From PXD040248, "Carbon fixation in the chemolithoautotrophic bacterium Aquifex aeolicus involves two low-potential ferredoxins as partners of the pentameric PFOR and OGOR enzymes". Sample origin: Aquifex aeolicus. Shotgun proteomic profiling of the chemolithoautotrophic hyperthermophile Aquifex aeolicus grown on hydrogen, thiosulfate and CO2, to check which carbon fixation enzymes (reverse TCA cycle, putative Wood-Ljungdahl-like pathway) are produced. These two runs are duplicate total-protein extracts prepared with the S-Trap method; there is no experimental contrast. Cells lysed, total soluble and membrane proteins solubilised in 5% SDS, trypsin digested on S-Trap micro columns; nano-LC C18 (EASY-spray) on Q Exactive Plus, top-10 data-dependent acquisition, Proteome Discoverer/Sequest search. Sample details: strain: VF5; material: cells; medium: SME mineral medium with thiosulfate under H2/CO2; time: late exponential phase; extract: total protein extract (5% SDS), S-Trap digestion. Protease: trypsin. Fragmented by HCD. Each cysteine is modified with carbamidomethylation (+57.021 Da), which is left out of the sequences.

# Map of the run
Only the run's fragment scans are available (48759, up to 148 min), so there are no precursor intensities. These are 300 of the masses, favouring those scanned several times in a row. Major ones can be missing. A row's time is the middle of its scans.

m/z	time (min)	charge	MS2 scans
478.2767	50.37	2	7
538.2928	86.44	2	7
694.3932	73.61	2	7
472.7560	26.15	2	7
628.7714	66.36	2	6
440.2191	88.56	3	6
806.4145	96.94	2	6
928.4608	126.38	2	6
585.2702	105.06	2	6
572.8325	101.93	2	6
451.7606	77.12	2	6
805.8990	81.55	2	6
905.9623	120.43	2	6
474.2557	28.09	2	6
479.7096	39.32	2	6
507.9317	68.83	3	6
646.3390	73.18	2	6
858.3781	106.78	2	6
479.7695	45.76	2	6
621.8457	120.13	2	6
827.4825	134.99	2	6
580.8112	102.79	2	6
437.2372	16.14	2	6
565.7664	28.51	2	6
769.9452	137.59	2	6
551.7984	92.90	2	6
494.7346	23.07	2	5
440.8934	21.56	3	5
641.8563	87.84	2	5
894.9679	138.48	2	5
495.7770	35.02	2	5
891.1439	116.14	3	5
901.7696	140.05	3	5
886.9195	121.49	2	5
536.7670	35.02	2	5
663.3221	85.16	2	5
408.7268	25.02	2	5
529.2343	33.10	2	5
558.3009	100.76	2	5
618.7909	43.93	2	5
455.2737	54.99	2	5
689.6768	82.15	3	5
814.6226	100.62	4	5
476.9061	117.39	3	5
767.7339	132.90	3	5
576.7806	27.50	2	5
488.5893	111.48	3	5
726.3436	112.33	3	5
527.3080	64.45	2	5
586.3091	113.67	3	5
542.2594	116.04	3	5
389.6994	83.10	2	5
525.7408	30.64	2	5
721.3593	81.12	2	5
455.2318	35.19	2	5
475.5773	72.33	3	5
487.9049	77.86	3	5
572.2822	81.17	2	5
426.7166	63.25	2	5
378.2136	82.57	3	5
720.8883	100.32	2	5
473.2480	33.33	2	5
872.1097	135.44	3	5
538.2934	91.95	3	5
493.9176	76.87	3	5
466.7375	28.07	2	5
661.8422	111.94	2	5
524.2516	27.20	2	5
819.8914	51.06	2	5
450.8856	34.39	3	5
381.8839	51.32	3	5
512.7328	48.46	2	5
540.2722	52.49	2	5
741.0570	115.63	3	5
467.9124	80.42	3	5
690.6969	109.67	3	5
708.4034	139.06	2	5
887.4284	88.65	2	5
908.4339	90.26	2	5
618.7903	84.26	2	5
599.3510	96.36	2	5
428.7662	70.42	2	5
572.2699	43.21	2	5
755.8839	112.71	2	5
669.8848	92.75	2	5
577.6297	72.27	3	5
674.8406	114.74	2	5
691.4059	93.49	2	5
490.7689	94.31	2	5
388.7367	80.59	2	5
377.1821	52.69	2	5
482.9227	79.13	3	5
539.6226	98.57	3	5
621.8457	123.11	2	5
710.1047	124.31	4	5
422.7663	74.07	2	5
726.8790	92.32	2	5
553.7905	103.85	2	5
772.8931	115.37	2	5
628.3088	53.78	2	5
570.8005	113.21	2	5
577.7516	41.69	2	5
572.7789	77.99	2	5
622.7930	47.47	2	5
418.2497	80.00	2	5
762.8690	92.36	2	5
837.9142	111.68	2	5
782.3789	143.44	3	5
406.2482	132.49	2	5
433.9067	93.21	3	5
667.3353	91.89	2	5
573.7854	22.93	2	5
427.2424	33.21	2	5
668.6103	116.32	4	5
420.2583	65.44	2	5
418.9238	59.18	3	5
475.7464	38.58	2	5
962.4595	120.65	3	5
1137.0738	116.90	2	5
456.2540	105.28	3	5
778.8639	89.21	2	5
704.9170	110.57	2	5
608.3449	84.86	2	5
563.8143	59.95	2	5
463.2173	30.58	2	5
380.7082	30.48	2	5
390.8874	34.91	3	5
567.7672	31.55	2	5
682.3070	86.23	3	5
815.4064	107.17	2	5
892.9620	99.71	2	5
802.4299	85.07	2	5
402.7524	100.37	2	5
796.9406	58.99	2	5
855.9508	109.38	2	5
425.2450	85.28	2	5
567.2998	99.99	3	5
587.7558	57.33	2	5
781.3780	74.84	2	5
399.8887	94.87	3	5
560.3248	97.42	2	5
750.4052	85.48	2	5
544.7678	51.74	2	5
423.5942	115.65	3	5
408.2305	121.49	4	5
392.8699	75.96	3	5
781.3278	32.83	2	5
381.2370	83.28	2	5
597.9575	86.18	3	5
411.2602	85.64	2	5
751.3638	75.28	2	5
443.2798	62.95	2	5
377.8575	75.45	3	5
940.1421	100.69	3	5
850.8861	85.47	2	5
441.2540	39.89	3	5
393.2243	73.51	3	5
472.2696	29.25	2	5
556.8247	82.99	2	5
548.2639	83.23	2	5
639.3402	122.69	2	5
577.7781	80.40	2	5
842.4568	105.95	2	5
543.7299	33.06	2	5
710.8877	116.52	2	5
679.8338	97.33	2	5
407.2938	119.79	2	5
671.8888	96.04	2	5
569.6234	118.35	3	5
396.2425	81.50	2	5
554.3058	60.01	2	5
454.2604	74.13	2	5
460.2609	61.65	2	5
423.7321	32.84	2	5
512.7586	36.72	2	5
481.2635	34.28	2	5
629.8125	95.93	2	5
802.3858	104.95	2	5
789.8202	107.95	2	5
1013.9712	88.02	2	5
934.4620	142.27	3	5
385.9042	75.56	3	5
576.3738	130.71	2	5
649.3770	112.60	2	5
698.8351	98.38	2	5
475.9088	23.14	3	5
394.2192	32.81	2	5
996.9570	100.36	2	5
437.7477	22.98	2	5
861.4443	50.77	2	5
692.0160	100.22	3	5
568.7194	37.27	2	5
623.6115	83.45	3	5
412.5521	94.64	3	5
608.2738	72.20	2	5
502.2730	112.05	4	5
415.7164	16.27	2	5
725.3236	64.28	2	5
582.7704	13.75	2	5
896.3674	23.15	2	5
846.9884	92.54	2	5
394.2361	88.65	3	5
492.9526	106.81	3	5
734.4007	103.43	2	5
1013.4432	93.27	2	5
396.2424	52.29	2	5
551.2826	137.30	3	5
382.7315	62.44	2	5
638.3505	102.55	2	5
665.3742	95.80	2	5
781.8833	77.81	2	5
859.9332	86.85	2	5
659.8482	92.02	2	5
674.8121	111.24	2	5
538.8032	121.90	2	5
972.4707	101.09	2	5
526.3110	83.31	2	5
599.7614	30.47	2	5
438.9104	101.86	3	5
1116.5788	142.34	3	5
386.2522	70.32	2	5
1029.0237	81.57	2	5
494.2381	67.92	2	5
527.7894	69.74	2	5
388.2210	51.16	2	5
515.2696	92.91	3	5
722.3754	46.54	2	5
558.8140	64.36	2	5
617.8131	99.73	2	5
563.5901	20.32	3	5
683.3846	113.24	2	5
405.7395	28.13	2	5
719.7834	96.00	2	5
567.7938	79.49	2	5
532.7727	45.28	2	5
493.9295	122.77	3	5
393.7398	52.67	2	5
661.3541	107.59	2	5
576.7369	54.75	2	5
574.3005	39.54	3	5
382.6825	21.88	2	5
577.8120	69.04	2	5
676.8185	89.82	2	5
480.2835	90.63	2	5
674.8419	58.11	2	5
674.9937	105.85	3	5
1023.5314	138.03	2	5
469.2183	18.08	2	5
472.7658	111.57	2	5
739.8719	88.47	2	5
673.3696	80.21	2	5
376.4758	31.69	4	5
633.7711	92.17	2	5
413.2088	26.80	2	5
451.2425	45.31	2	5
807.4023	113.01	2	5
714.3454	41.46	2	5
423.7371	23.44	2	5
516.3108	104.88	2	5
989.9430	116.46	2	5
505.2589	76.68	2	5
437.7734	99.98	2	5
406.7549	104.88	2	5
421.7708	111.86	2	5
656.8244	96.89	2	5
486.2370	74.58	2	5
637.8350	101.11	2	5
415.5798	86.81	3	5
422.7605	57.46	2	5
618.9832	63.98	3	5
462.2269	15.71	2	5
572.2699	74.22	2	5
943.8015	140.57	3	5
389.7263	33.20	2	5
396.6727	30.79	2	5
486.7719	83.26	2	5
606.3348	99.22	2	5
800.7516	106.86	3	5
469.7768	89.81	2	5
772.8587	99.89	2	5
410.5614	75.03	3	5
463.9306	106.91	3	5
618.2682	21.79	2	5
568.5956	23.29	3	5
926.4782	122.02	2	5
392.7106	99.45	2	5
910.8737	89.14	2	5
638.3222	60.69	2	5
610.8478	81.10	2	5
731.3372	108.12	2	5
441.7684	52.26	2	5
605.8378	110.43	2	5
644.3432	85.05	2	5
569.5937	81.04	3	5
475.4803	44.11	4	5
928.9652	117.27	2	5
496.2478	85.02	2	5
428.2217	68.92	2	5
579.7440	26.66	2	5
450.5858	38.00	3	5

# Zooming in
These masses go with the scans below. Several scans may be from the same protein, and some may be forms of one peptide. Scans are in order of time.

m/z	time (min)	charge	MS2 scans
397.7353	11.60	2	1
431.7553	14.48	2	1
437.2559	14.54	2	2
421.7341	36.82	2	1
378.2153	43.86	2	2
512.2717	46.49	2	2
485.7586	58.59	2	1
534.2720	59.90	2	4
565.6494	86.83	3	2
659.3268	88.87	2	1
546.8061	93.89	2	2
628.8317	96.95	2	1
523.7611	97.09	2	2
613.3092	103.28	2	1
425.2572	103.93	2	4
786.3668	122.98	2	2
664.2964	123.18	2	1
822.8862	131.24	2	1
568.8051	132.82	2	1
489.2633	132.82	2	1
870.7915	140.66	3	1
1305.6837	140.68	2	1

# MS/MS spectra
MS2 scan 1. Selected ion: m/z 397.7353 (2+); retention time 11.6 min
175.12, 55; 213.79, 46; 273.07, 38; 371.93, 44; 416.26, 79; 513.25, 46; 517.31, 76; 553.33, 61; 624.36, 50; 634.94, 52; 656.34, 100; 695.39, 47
Call: VAAHIQR (very strong)
From: NADH dehydrogenase I chain H (nuoH2, O67384)
Interpreted peaks:
175.12,y1+
416.26,y3+
624.36,y5+

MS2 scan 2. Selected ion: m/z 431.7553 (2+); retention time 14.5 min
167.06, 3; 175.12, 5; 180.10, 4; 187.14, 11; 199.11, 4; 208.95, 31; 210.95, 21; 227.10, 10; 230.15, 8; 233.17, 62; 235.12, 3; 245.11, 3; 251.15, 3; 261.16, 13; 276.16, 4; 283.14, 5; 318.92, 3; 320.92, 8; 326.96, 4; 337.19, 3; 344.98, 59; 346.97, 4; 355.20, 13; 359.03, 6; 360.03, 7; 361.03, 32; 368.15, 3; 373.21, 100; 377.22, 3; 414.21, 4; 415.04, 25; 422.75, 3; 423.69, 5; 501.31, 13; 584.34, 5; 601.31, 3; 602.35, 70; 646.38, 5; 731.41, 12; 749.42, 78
Call: IFTKPEK (very strong)
From: Phosphate import ATP-binding protein PstB (pstB, O67154)
Interpreted peaks:
199.11,internal PE-CO
227.10,internal PE
230.15,internal TK
233.17,a2+
261.16,b2+
276.16,y2+
355.20,y3-H2O+
373.21,y3+
377.22,internal FTK
422.75,precursor-H2O++
501.31,y4+
584.34,y5-H2O+
602.35,y5+
731.41,y6-H2O+
749.42,y6+

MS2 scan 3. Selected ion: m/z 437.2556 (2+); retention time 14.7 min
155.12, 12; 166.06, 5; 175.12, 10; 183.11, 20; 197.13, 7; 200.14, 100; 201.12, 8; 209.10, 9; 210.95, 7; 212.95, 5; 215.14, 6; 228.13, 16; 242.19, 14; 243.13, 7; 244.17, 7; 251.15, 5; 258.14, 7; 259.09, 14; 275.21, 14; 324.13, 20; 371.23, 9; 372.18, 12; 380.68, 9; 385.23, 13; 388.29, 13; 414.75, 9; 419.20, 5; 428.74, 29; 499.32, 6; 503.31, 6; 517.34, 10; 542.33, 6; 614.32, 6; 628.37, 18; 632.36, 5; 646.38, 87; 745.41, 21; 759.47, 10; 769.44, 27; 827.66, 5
Call: NIEELKK (very strong)
From: SPOR domain-containing protein (aq_1689, O67596)
Interpreted peaks:
200.14,a2+
215.14,internal IE-CO
228.13,b2+
242.19,internal LK
243.13,internal IE
259.09,internal EE
275.21,y2+
371.23,y6-H2O++
372.18,internal IEE
388.29,y3+
428.74,precursor-NH3++
499.32,y4-H2O+
517.34,y4+
628.37,y5-H2O+
646.38,y5+
759.47,y6+

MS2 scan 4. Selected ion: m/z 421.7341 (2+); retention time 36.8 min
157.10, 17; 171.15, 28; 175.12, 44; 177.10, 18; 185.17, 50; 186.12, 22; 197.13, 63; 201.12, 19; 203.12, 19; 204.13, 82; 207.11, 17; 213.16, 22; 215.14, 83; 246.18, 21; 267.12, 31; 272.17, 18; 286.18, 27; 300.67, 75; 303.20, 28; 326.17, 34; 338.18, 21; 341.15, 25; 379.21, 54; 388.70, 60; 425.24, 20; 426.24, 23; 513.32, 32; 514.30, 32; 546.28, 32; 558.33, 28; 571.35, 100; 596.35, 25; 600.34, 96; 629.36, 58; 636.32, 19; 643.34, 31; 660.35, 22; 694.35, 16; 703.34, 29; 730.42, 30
Call: GDVPVEVK (very weak)
From: Uncharacterized protein aq_1982 (aq_1982, O67790), if the peptide is right
Interpreted peaks:
246.18,y2+
286.18,y5++
571.35,y5+

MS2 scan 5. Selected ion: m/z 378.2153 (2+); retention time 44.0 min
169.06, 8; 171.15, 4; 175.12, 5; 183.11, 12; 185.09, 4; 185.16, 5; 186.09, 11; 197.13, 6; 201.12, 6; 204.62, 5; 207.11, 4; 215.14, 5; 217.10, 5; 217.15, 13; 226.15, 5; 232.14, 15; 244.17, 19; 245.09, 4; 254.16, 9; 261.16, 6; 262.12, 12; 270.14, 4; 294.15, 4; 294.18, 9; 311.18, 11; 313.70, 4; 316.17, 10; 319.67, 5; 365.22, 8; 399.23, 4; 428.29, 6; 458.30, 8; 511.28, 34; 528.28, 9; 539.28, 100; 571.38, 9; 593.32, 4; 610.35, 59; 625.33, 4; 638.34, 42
Call: RPGPMVV (strong)
From: NADH dehydrogenase I chain H (nuoH2, O67384)
Interpreted peaks:
204.62,b4++
217.15,y2+
254.16,b2+
270.14,b5++
311.18,b3+
319.67,b6++
511.28,a5+
539.28,b5+
610.35,a6+
638.34,b6+

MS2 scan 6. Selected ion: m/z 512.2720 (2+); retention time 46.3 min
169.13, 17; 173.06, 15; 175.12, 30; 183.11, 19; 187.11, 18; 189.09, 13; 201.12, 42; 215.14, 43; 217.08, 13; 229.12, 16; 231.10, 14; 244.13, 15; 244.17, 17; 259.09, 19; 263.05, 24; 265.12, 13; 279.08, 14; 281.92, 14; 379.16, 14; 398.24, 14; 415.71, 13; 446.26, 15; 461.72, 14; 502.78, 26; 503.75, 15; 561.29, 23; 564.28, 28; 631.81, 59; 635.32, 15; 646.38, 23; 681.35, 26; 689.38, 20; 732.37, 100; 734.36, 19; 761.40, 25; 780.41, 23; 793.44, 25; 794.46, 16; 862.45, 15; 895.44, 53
Call: KDVEEYLK (weak)
From: SPOR domain-containing protein (aq_1689, O67596), if the peptide is right
Interpreted peaks:
244.13,b2+
503.75,precursor-NH3++
681.35,y5+
780.41,y6+
895.44,y7+

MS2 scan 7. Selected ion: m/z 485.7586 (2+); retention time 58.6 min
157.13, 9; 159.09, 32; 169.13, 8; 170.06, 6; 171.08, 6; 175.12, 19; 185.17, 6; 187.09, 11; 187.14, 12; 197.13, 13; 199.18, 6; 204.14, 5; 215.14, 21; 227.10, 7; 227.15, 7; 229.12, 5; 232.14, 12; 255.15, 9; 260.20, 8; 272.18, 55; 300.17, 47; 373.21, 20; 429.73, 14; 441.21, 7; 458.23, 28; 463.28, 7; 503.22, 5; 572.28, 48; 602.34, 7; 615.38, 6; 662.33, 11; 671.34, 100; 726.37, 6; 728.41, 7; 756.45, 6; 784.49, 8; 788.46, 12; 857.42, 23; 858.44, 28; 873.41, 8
Call: IWVNPEGR (very strong)
From: Uncharacterized protein aq_1982 (aq_1982, O67790)
Interpreted peaks:
159.09,imm(W)
175.12,y1+
227.10,internal PE
232.14,y2+
272.18,a2+
300.17,b2+
441.21,y4-NH3+
458.23,y4+
572.28,y5+
671.34,y6+
857.42,y7+

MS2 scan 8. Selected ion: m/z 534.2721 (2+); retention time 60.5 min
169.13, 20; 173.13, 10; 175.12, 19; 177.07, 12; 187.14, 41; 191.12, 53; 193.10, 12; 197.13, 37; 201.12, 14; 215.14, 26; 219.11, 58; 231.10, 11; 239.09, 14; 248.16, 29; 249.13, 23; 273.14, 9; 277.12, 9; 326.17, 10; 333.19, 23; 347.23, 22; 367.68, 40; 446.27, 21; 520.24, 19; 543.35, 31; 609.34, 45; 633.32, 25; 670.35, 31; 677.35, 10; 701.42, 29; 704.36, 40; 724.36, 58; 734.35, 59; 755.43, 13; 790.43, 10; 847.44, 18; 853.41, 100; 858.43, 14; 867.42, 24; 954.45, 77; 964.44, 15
Call: LTEDYITGR (very strong)
From: Phosphate import ATP-binding protein PstB (pstB, O67154)
Interpreted peaks:
175.12,y1+
187.14,a2+
197.13,b2-H2O+
215.14,b2+
231.10,internal TE
326.17,b3-H2O+
333.19,y3+
446.27,y4+
609.34,y5+
724.36,y6+
853.41,y7+
954.45,y8+
Likely interfering peptide: LSYALSEER, charge 2, m/z 534.27; its peaks: b2+ 201.12, y4+ 520.24, y5+ 633.32, y6+ 704.36, y7+ 867.42

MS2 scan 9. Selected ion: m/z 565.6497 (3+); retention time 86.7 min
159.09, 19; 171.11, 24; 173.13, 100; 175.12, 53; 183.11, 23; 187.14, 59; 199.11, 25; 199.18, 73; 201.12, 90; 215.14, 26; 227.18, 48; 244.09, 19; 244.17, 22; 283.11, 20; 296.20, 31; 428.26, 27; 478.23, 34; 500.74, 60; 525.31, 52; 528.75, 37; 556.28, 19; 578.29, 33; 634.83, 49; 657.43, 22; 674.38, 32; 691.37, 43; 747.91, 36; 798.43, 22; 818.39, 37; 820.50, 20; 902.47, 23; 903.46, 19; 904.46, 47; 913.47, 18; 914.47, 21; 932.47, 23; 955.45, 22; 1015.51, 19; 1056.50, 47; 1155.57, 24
Call: VTIIIVTHNMQQAAR (very strong)
From: Phosphate import ATP-binding protein PstB (pstB, O67154)
Interpreted peaks:
173.13,a2+
175.12,y1+
183.11,b2-H2O+
187.14,internal TI-CO
199.18,internal II-CO
201.12,b2+
215.14,internal TI
227.18,internal II
296.20,b3-H2O+
478.23,y8++
528.75,y9++
556.28,y5-NH3+
578.29,y10++
634.83,y11++
691.37,y12++
747.91,y13++
798.43,y14++
818.39,y7+
955.45,y8+
1056.50,y9+
1155.57,y10+

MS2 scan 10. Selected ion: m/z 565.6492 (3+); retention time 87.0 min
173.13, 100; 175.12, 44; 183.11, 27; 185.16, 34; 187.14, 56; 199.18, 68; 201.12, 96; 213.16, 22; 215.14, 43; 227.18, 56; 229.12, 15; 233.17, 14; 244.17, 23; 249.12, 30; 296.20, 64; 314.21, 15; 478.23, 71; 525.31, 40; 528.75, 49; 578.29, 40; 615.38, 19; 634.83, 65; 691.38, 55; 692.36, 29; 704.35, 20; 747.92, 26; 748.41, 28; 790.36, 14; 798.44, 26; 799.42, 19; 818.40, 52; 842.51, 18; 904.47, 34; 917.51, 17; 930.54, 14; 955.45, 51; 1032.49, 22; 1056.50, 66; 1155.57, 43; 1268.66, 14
Same precursor as scan 9 and at about the same time. Shared peaks include scan 9's y9+, y9++, y10+, y10++, y11++, y12++, y13++ and y14++.
Call: VTIIIVTHNMQQAAR (very strong)
From: Phosphate import ATP-binding protein PstB (pstB, O67154)
Interpreted peaks:
173.13,a2+
175.12,y1+
183.11,b2-H2O+
185.16,internal IV-CO
187.14,internal TI-CO
199.18,internal II-CO
201.12,b2+
213.16,internal IV
215.14,internal TI
227.18,internal II
296.20,b3-H2O+
314.21,b3+
478.23,y8++
528.75,y9++
578.29,y10++
634.83,y11++
691.38,y12++
704.35,y6+
747.92,y13++
748.41,y13++ M+1
798.44,y14++
818.40,y7+
955.45,y8+
1056.50,y9+
1155.57,y10+
1268.66,y11+

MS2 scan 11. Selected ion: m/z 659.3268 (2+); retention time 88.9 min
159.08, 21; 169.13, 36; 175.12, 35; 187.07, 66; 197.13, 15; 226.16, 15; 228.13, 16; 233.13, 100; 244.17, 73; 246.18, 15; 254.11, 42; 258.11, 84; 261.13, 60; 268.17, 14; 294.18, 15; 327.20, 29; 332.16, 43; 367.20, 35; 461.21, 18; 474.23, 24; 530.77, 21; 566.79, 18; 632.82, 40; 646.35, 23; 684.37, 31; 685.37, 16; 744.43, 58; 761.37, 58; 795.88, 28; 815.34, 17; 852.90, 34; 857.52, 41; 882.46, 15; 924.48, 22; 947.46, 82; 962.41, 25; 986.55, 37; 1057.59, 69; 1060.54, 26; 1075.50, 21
Call: DAALWDEVKDR (very strong)
From: Phosphate import ATP-binding protein PstB (pstB, O67154)
Interpreted peaks:
159.08,a2+
175.12,y1+
187.07,b2+
258.11,b3+
474.23,y7++
530.77,y8++
646.35,y5+
761.37,y6+
947.46,y7+
1060.54,y8+
Likely interfering peptide: M[Oxidation]LAELGENVVVK, charge 2, m/z 659.36; its peaks: y2+ 246.18, b2+ 261.13, b3+ 332.16, b4+ 461.21, y7+ 744.43, y9+ 986.55, y10+ 1057.59

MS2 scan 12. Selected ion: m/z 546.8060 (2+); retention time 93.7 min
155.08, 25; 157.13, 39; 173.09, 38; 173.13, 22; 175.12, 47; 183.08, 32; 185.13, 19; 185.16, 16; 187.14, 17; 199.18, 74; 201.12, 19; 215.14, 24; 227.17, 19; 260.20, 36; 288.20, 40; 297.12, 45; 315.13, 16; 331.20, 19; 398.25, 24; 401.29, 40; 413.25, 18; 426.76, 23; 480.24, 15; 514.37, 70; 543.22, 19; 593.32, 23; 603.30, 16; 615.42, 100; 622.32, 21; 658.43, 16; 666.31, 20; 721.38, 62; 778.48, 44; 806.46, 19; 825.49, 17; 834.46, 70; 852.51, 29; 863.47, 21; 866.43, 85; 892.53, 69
Call: EANYTLILR (very strong)
From: SPOR domain-containing protein (aq_1689, O67596)
Interpreted peaks:
173.09,a2+
175.12,y1+
183.08,b2-H2O+
288.20,y2+
297.12,b3-H2O+
315.13,b3+
401.29,y3+
514.37,y4+
615.42,y5+
778.48,y6+
892.53,y7+
Likely interfering peptide: GALGHWVIIK, charge 2, m/z 547.33; its peaks: y2+ 260.20, y5+ 658.43, b7+ 721.38, b8+ 834.46, y7+ 852.51

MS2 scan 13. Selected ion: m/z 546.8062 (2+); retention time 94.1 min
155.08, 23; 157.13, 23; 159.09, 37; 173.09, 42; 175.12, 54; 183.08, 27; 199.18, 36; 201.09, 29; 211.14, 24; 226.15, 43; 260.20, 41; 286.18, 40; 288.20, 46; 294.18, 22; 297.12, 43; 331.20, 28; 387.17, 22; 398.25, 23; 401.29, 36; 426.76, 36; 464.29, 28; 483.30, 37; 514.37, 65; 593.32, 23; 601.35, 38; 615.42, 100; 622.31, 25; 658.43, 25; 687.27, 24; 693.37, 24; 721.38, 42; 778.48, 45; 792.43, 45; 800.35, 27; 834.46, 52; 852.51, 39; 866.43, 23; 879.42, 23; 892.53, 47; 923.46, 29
The same precursor as scan 12 and at about the same time. Recurring here: that scan's y1+, y2+, y3+, y4+, y5+, y6+ and y7+.
Call: EANYTLILR (very strong)
From: SPOR domain-containing protein (aq_1689, O67596)
Interpreted peaks:
173.09,a2+
175.12,y1+
183.08,b2-H2O+
201.09,b2+
288.20,y2+
297.12,b3-H2O+
401.29,y3+
514.37,y4+
615.42,y5+
778.48,y6+
892.53,y7+
Likely interfering peptide: GALGHWVIIK, charge 2, m/z 547.33; its peaks: y2+ 260.20, b6+ 622.31, y5+ 658.43, b7+ 721.38, b8+ 834.46, y7+ 852.51

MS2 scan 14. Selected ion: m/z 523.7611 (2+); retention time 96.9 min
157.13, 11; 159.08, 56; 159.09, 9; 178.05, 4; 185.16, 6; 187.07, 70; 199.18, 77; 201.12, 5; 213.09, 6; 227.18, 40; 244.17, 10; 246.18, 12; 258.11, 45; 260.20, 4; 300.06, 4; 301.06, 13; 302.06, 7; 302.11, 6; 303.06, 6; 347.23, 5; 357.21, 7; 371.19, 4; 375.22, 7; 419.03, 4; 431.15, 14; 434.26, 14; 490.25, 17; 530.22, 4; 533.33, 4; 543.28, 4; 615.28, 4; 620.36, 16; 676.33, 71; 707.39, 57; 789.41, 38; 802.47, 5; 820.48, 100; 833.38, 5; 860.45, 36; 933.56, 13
Relative to scan 11, the neutral mass is about 271.13 Da lighter. Shared peaks include scan 11's b2+ and b3+. Moved by the same mass: scan 11's y5+ to 375.22 (y3+ here), y6+ to 490.25 (y4+ here), y7+ to 676.33 (y5+ here), y8+ to 789.41 (y6+ here).
Call: DAALWDEVK (very strong)
From: Phosphate import ATP-binding protein PstB (pstB, O67154)
Interpreted peaks:
159.08,a2+
159.09,imm(W)
187.07,b2+
246.18,y2+
258.11,b3+
302.11,internal WD
357.21,y3-H2O+
371.19,b4+
375.22,y3+
431.15,internal WDE
490.25,y4+
530.22,internal WDEV
676.33,y5+
789.41,y6+
860.45,y7+
Likely interfering peptide: LLLSSVSSLK, charge 2, m/z 523.83; its peaks: b2+ 227.18, y2+ 260.20, y3+ 347.23, y4+ 434.26, y5+ 533.33, y6+ 620.36, y7+ 707.39, y8+ 820.48, y9+ 933.56

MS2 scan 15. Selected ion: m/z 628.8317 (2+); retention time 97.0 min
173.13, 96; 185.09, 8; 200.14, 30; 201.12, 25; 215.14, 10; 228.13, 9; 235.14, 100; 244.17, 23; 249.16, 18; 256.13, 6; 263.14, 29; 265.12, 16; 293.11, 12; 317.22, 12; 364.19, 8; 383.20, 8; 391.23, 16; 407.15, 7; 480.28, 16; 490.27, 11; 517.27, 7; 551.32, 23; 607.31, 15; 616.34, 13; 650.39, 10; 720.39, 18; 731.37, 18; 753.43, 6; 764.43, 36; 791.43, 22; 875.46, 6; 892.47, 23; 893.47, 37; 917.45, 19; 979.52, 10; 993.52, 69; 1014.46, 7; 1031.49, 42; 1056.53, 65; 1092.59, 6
Call: SIYENVAYGLK (very strong)
From: Phosphate import ATP-binding protein PstB (pstB, O67154)
Interpreted peaks:
173.13,a2+
201.12,b2+
317.22,y3+
364.19,b3+
407.15,internal YEN
480.28,y4+
551.32,y5+
650.39,y6+
764.43,y7+
875.46,y8-H2O+
893.47,y8+
1056.53,y9+
Likely interfering peptide: NINWDVVNER, charge 2, m/z 629.81; its peaks: b2+ 228.13, y4+ 517.27, y5+ 616.34, y6+ 731.37, y7+ 917.45, y8+ 1031.49

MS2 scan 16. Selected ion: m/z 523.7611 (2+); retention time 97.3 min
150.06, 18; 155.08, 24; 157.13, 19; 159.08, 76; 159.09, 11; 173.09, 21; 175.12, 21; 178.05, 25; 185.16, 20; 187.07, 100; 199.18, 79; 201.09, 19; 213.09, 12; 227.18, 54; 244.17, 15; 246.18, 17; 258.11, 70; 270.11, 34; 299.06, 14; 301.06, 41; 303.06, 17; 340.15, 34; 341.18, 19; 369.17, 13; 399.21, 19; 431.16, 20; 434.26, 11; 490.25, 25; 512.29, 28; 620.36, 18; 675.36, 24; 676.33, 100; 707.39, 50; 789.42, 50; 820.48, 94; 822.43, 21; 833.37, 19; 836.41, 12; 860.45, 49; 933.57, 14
The same precursor as scan 14 and at about the same time. Shared peaks include that scan's b2+, b3+, y2+, y4+, y5+, y6+ and y7+.
Call: DAALWDEVK (very strong)
From: Phosphate import ATP-binding protein PstB (pstB, O67154)
Interpreted peaks:
159.08,a2+
159.09,imm(W)
187.07,b2+
246.18,y2+
258.11,b3+
431.16,internal WDE
490.25,y4+
676.33,y5+
789.42,y6+
860.45,y7+
Likely interfering peptide: LLLSSVSSLK, charge 2, m/z 523.83; its peaks: b2+ 227.18, y4+ 434.26, y6+ 620.36, y7+ 707.39, y8+ 820.48

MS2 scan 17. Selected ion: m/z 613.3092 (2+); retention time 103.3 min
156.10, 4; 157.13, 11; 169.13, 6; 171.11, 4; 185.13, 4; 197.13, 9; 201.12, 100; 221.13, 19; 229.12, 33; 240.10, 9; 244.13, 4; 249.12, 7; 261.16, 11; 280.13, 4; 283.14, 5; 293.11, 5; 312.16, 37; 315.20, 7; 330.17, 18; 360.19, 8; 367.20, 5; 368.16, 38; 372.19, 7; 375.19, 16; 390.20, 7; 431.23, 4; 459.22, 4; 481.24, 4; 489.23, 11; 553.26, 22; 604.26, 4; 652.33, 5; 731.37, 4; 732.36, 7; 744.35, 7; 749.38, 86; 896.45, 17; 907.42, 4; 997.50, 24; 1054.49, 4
Call: DITFPVYENK (very strong)
From: Phosphate import ATP-binding protein PstB (pstB, O67154)
Interpreted peaks:
169.13,internal PV-CO
197.13,internal PV
201.12,a2+
221.13,internal TF-CO
229.12,b2+
244.13,y2-NH3+
249.12,internal TF
261.16,y2+
293.11,internal YE
312.16,b3-H2O+
330.17,b3+
360.19,internal PVY
372.19,y3-H2O+
375.19,y6++
390.20,y3+
459.22,b4-H2O+
489.23,internal PVYE
553.26,y4+
652.33,y5+
731.37,y6-H2O+
732.36,y6-NH3+
749.38,y6+
896.45,y7+
997.50,y8+

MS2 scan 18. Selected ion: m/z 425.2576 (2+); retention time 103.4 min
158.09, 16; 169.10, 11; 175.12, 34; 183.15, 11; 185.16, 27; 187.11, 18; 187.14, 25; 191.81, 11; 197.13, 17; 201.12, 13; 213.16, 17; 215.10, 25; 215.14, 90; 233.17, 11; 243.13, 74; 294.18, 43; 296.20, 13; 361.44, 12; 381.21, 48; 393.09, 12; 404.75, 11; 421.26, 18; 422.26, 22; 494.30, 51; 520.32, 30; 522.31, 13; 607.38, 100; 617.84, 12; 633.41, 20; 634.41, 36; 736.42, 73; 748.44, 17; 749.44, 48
Call: LEILSFK (very strong)
From: SPOR domain-containing protein (aq_1689, O67596)
Interpreted peaks:
201.12,internal LS
215.14,a2+
243.13,b2+
294.18,y2+
381.21,y3+
494.30,y4+
607.38,y5+
736.42,y6+

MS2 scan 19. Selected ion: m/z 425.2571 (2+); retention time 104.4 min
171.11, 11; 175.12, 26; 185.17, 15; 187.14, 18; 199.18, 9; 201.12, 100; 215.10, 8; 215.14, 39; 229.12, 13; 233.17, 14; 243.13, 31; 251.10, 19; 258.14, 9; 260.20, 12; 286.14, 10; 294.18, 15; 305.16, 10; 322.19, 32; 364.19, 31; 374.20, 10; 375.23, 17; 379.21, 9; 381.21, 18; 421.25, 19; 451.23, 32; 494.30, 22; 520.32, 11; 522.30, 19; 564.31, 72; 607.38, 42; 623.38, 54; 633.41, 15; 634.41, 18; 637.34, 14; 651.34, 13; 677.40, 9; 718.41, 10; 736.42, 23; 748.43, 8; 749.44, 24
Same precursor as scan 18. Recurring here: that scan's b2+, y2+, y3+, y4+, y5+ and y6+.
Call: LEILSFK (very strong)
From: SPOR domain-containing protein (aq_1689, O67596)
Interpreted peaks:
215.14,a2+
243.13,b2+
294.18,y2+
364.19,y3-NH3+
381.21,y3+
494.30,y4+
607.38,y5+
718.41,y6-H2O+
736.42,y6+

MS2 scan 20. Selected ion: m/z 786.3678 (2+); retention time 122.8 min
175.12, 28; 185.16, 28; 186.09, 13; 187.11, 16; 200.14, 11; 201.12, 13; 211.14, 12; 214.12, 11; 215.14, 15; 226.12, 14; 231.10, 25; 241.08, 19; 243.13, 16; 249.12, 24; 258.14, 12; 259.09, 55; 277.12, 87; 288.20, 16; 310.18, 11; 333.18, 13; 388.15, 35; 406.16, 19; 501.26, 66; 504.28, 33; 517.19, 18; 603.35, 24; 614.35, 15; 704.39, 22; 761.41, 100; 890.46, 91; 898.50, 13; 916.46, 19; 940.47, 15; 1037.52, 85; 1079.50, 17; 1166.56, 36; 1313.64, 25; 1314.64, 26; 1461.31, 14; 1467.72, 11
Call: unassigned

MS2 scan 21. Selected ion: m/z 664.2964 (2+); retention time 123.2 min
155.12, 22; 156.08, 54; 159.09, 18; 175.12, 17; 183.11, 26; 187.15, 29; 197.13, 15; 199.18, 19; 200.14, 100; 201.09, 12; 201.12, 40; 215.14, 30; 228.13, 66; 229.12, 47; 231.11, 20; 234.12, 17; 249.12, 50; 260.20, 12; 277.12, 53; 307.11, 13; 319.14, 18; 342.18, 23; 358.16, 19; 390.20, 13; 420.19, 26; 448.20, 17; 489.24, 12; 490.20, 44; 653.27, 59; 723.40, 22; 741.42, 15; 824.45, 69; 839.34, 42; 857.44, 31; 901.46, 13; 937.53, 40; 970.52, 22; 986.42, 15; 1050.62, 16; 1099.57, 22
Call: NLNFWYGNYH (very strong)
From: Phosphate import ATP-binding protein PstB (pstB, O67154)
Interpreted peaks:
156.08,y1+
159.09,imm(W)
200.14,a2+
228.13,b2+
319.14,y2+
342.18,b3+
448.20,internal NFW
489.24,b4+
490.20,y4+
653.27,y5+
839.34,y6+
986.42,y7+

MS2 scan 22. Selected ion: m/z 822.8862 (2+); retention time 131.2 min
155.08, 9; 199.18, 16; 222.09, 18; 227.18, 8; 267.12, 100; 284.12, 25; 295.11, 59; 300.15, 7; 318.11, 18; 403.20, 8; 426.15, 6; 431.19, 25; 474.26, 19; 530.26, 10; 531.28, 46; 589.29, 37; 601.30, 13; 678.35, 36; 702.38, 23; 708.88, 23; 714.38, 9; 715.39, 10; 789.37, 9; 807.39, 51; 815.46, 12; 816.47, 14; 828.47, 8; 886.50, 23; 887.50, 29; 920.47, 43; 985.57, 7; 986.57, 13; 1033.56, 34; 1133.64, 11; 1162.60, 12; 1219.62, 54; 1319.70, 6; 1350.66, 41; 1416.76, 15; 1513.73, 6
Call: MYMGELIEFGPTEK (very strong)
From: Phosphate import ATP-binding protein PstB (pstB, O67154)
Interpreted peaks:
155.08,internal GP
199.18,internal LI-CO
227.18,internal LI
267.12,a2+
295.11,b2+
300.15,internal GEL
318.11,internal MGE
403.20,internal FGPT
426.15,b3+
431.19,internal MGEL
474.26,y4+
531.28,y5+
678.35,y6+
789.37,y7-H2O+
807.39,y7+
920.47,y8+
1033.56,y9+
1162.60,y10+
1219.62,y11+
1350.66,y12+
1513.73,y13+

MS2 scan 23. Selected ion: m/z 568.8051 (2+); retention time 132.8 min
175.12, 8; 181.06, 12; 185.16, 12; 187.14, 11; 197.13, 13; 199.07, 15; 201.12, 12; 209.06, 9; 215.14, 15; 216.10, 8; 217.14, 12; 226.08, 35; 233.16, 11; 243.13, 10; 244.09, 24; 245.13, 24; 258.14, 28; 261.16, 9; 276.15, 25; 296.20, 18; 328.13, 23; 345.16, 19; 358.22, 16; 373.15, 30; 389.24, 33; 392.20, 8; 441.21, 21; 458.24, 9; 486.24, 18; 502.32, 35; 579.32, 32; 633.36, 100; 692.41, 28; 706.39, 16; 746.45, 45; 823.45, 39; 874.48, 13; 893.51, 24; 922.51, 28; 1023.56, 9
Call: ENFLMLLEK (very strong)
From: SPOR domain-containing protein (aq_1689, O67596)
Interpreted peaks:
215.14,internal LE-CO
216.10,a2+
217.14,internal LM-CO
226.08,b2-H2O+
233.16,internal FL-CO
243.13,internal LE
244.09,b2+
245.13,internal LM
258.14,y2-H2O+
261.16,internal FL
276.15,y2+
358.22,internal LML
373.15,b3-H2O+
389.24,y3+
392.20,internal FLM
486.24,b4-H2O+
502.32,y4+
633.36,y5+
746.45,y6+
893.51,y7+

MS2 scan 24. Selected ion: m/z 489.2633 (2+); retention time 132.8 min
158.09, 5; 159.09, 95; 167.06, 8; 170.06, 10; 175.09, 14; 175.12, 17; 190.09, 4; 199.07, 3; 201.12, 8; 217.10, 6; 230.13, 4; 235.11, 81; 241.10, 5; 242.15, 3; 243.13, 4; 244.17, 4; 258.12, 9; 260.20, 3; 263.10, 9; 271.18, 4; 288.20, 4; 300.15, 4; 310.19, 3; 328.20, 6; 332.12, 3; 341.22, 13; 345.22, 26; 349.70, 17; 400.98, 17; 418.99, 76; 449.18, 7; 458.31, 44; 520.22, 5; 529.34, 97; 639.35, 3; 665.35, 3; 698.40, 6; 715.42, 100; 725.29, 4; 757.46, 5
Call: DFWALGLR (very strong)
From: SPOR domain-containing protein (aq_1689, O67596)
Interpreted peaks:
158.09,y1-NH3+
159.09,imm(W)
175.12,y1+
230.13,internal WA-CO
235.11,a2+
242.15,internal ALG
258.12,internal WA
263.10,b2+
271.18,y2-NH3+
288.20,y2+
328.20,y3-NH3+
345.22,y3+
349.70,y6-NH3++
449.18,b3+
458.31,y4+
520.22,b4+
529.34,y5+
698.40,y6-NH3+
715.42,y6+

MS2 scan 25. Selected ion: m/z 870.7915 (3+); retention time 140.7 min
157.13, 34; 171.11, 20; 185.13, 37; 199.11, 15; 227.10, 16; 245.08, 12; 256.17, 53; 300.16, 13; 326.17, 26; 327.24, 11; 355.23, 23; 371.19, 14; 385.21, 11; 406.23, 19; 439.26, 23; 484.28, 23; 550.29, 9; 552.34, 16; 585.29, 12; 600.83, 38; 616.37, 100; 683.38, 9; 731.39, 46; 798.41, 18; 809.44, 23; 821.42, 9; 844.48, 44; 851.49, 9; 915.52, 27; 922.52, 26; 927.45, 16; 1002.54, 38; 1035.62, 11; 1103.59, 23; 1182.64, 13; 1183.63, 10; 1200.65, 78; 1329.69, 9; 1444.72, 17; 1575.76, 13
Call: AIAVEPEVLLMDEPTSALDPISTAK (very strong)
From: Phosphate import ATP-binding protein PstB (pstB, O67154)
Interpreted peaks:
157.13,a2+
171.11,internal AV
185.13,b2+
199.11,internal PT
227.10,internal EP
245.08,internal DE
256.17,b3+
300.16,internal AVE
326.17,internal VEP
327.24,a4+
355.23,b4+
406.23,y4+
439.26,internal PEVL
484.28,b5+
552.34,internal PEVLL
585.29,internal PTSALD
600.83,y12++
616.37,y6+
683.38,internal PEVLLM
731.39,y7+
809.44,b8+
844.48,y8+
915.52,y9+
922.52,b9+
1002.54,y10+
1103.59,y11+
1182.64,y12-H2O+
1183.63,y12-NH3+
1200.65,y12+
1329.69,y13+
1444.72,y14+
1575.76,y15+

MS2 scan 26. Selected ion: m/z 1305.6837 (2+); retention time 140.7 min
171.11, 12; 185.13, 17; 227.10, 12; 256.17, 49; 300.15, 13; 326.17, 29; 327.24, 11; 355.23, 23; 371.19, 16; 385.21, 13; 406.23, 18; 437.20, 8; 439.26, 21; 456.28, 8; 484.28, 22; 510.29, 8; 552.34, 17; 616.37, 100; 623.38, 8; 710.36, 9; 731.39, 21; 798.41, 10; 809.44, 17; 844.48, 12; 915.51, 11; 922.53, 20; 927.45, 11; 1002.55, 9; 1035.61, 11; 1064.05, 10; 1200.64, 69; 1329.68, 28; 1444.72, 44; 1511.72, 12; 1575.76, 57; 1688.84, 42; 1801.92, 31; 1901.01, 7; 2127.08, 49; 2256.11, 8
The same neutral mass as scan 25, in a different charge state and at about the same time. The peaks in common include that scan's y7+, y8+, y9+, y10+, y12+, y13+, y14+ and y15+.
Call: AIAVEPEVLLMDEPTSALDPISTAK (very strong)
From: Phosphate import ATP-binding protein PstB (pstB, O67154)
Interpreted peaks:
171.11,internal AV
185.13,b2+
227.10,internal EP
256.17,b3+
300.15,internal AVE
326.17,internal VEP
327.24,a4+
355.23,b4+
406.23,y4+
439.26,internal PEVL
456.28,a5+
484.28,b5+
552.34,internal PEVLL
616.37,y6+
731.39,y7+
809.44,b8+
844.48,y8+
915.51,y9+
922.53,b9+
1002.55,y10+
1035.61,b10+
1064.05,y20++
1200.64,y12+
1329.68,y13+
1444.72,y14+
1575.76,y15+
1688.84,y16+
1801.92,y17+
1901.01,y18+
2127.08,y20+

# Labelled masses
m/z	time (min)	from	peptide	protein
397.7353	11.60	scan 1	VAAHIQR	nuoH2
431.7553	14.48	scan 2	IFTKPEK	pstB
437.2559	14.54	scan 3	NIEELKK	SPOR domain-containing protein (O67596)
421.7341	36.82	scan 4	GDVPVEVK (only a guess)	aq_1982, if the peptide is right
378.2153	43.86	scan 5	RPGPMVV	nuoH2
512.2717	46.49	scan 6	KDVEEYLK (uncertain)	SPOR domain-containing protein (O67596), if the peptide is right
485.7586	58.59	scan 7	IWVNPEGR	aq_1982
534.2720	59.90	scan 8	LTEDYITGR	pstB
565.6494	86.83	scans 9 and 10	VTIIIVTHNMQQAAR	pstB
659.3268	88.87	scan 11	DAALWDEVKDR	pstB
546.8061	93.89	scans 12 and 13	EANYTLILR	SPOR domain-containing protein (O67596)
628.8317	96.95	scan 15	SIYENVAYGLK	pstB
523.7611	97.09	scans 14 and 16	DAALWDEVK	pstB
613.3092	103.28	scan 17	DITFPVYENK	pstB
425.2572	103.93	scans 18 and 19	LEILSFK	SPOR domain-containing protein (O67596)
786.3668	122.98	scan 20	unknown	-
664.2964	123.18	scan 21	NLNFWYGNYH	pstB
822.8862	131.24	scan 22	MYMGELIEFGPTEK	pstB
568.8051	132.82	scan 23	ENFLMLLEK	SPOR domain-containing protein (O67596)
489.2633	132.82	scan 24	DFWALGLR	SPOR domain-containing protein (O67596)
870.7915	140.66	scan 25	AIAVEPEVLLMDEPTSALDPISTAK	pstB
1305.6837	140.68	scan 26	AIAVEPEVLLMDEPTSALDPISTAK	pstB

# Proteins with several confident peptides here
- Scans 1 and 5: 2 peptides of NADH dehydrogenase I chain H (nuoH2, O67384). These scans cover residues 36-49 of its 259 residues.
- Scans 2, 8, 9, 10, 11, 14, 15, 16, 17, 21, 22, 25 and 26: 10 peptides of Phosphate import ATP-binding protein PstB (pstB, O67154). These scans cover residues 13-22, 26-35, 106-116, 136-146, 167-191, 203-217, 225-245 and 247-255 of its 257 residues.
- Scans 3, 12, 13, 18, 19, 23 and 24: 5 peptides of SPOR domain-containing protein (aq_1689, O67596). These scans cover residues 123-138, 376-383, 401-407 and 462-470 of its 514 residues. Scan 6 may belong here too.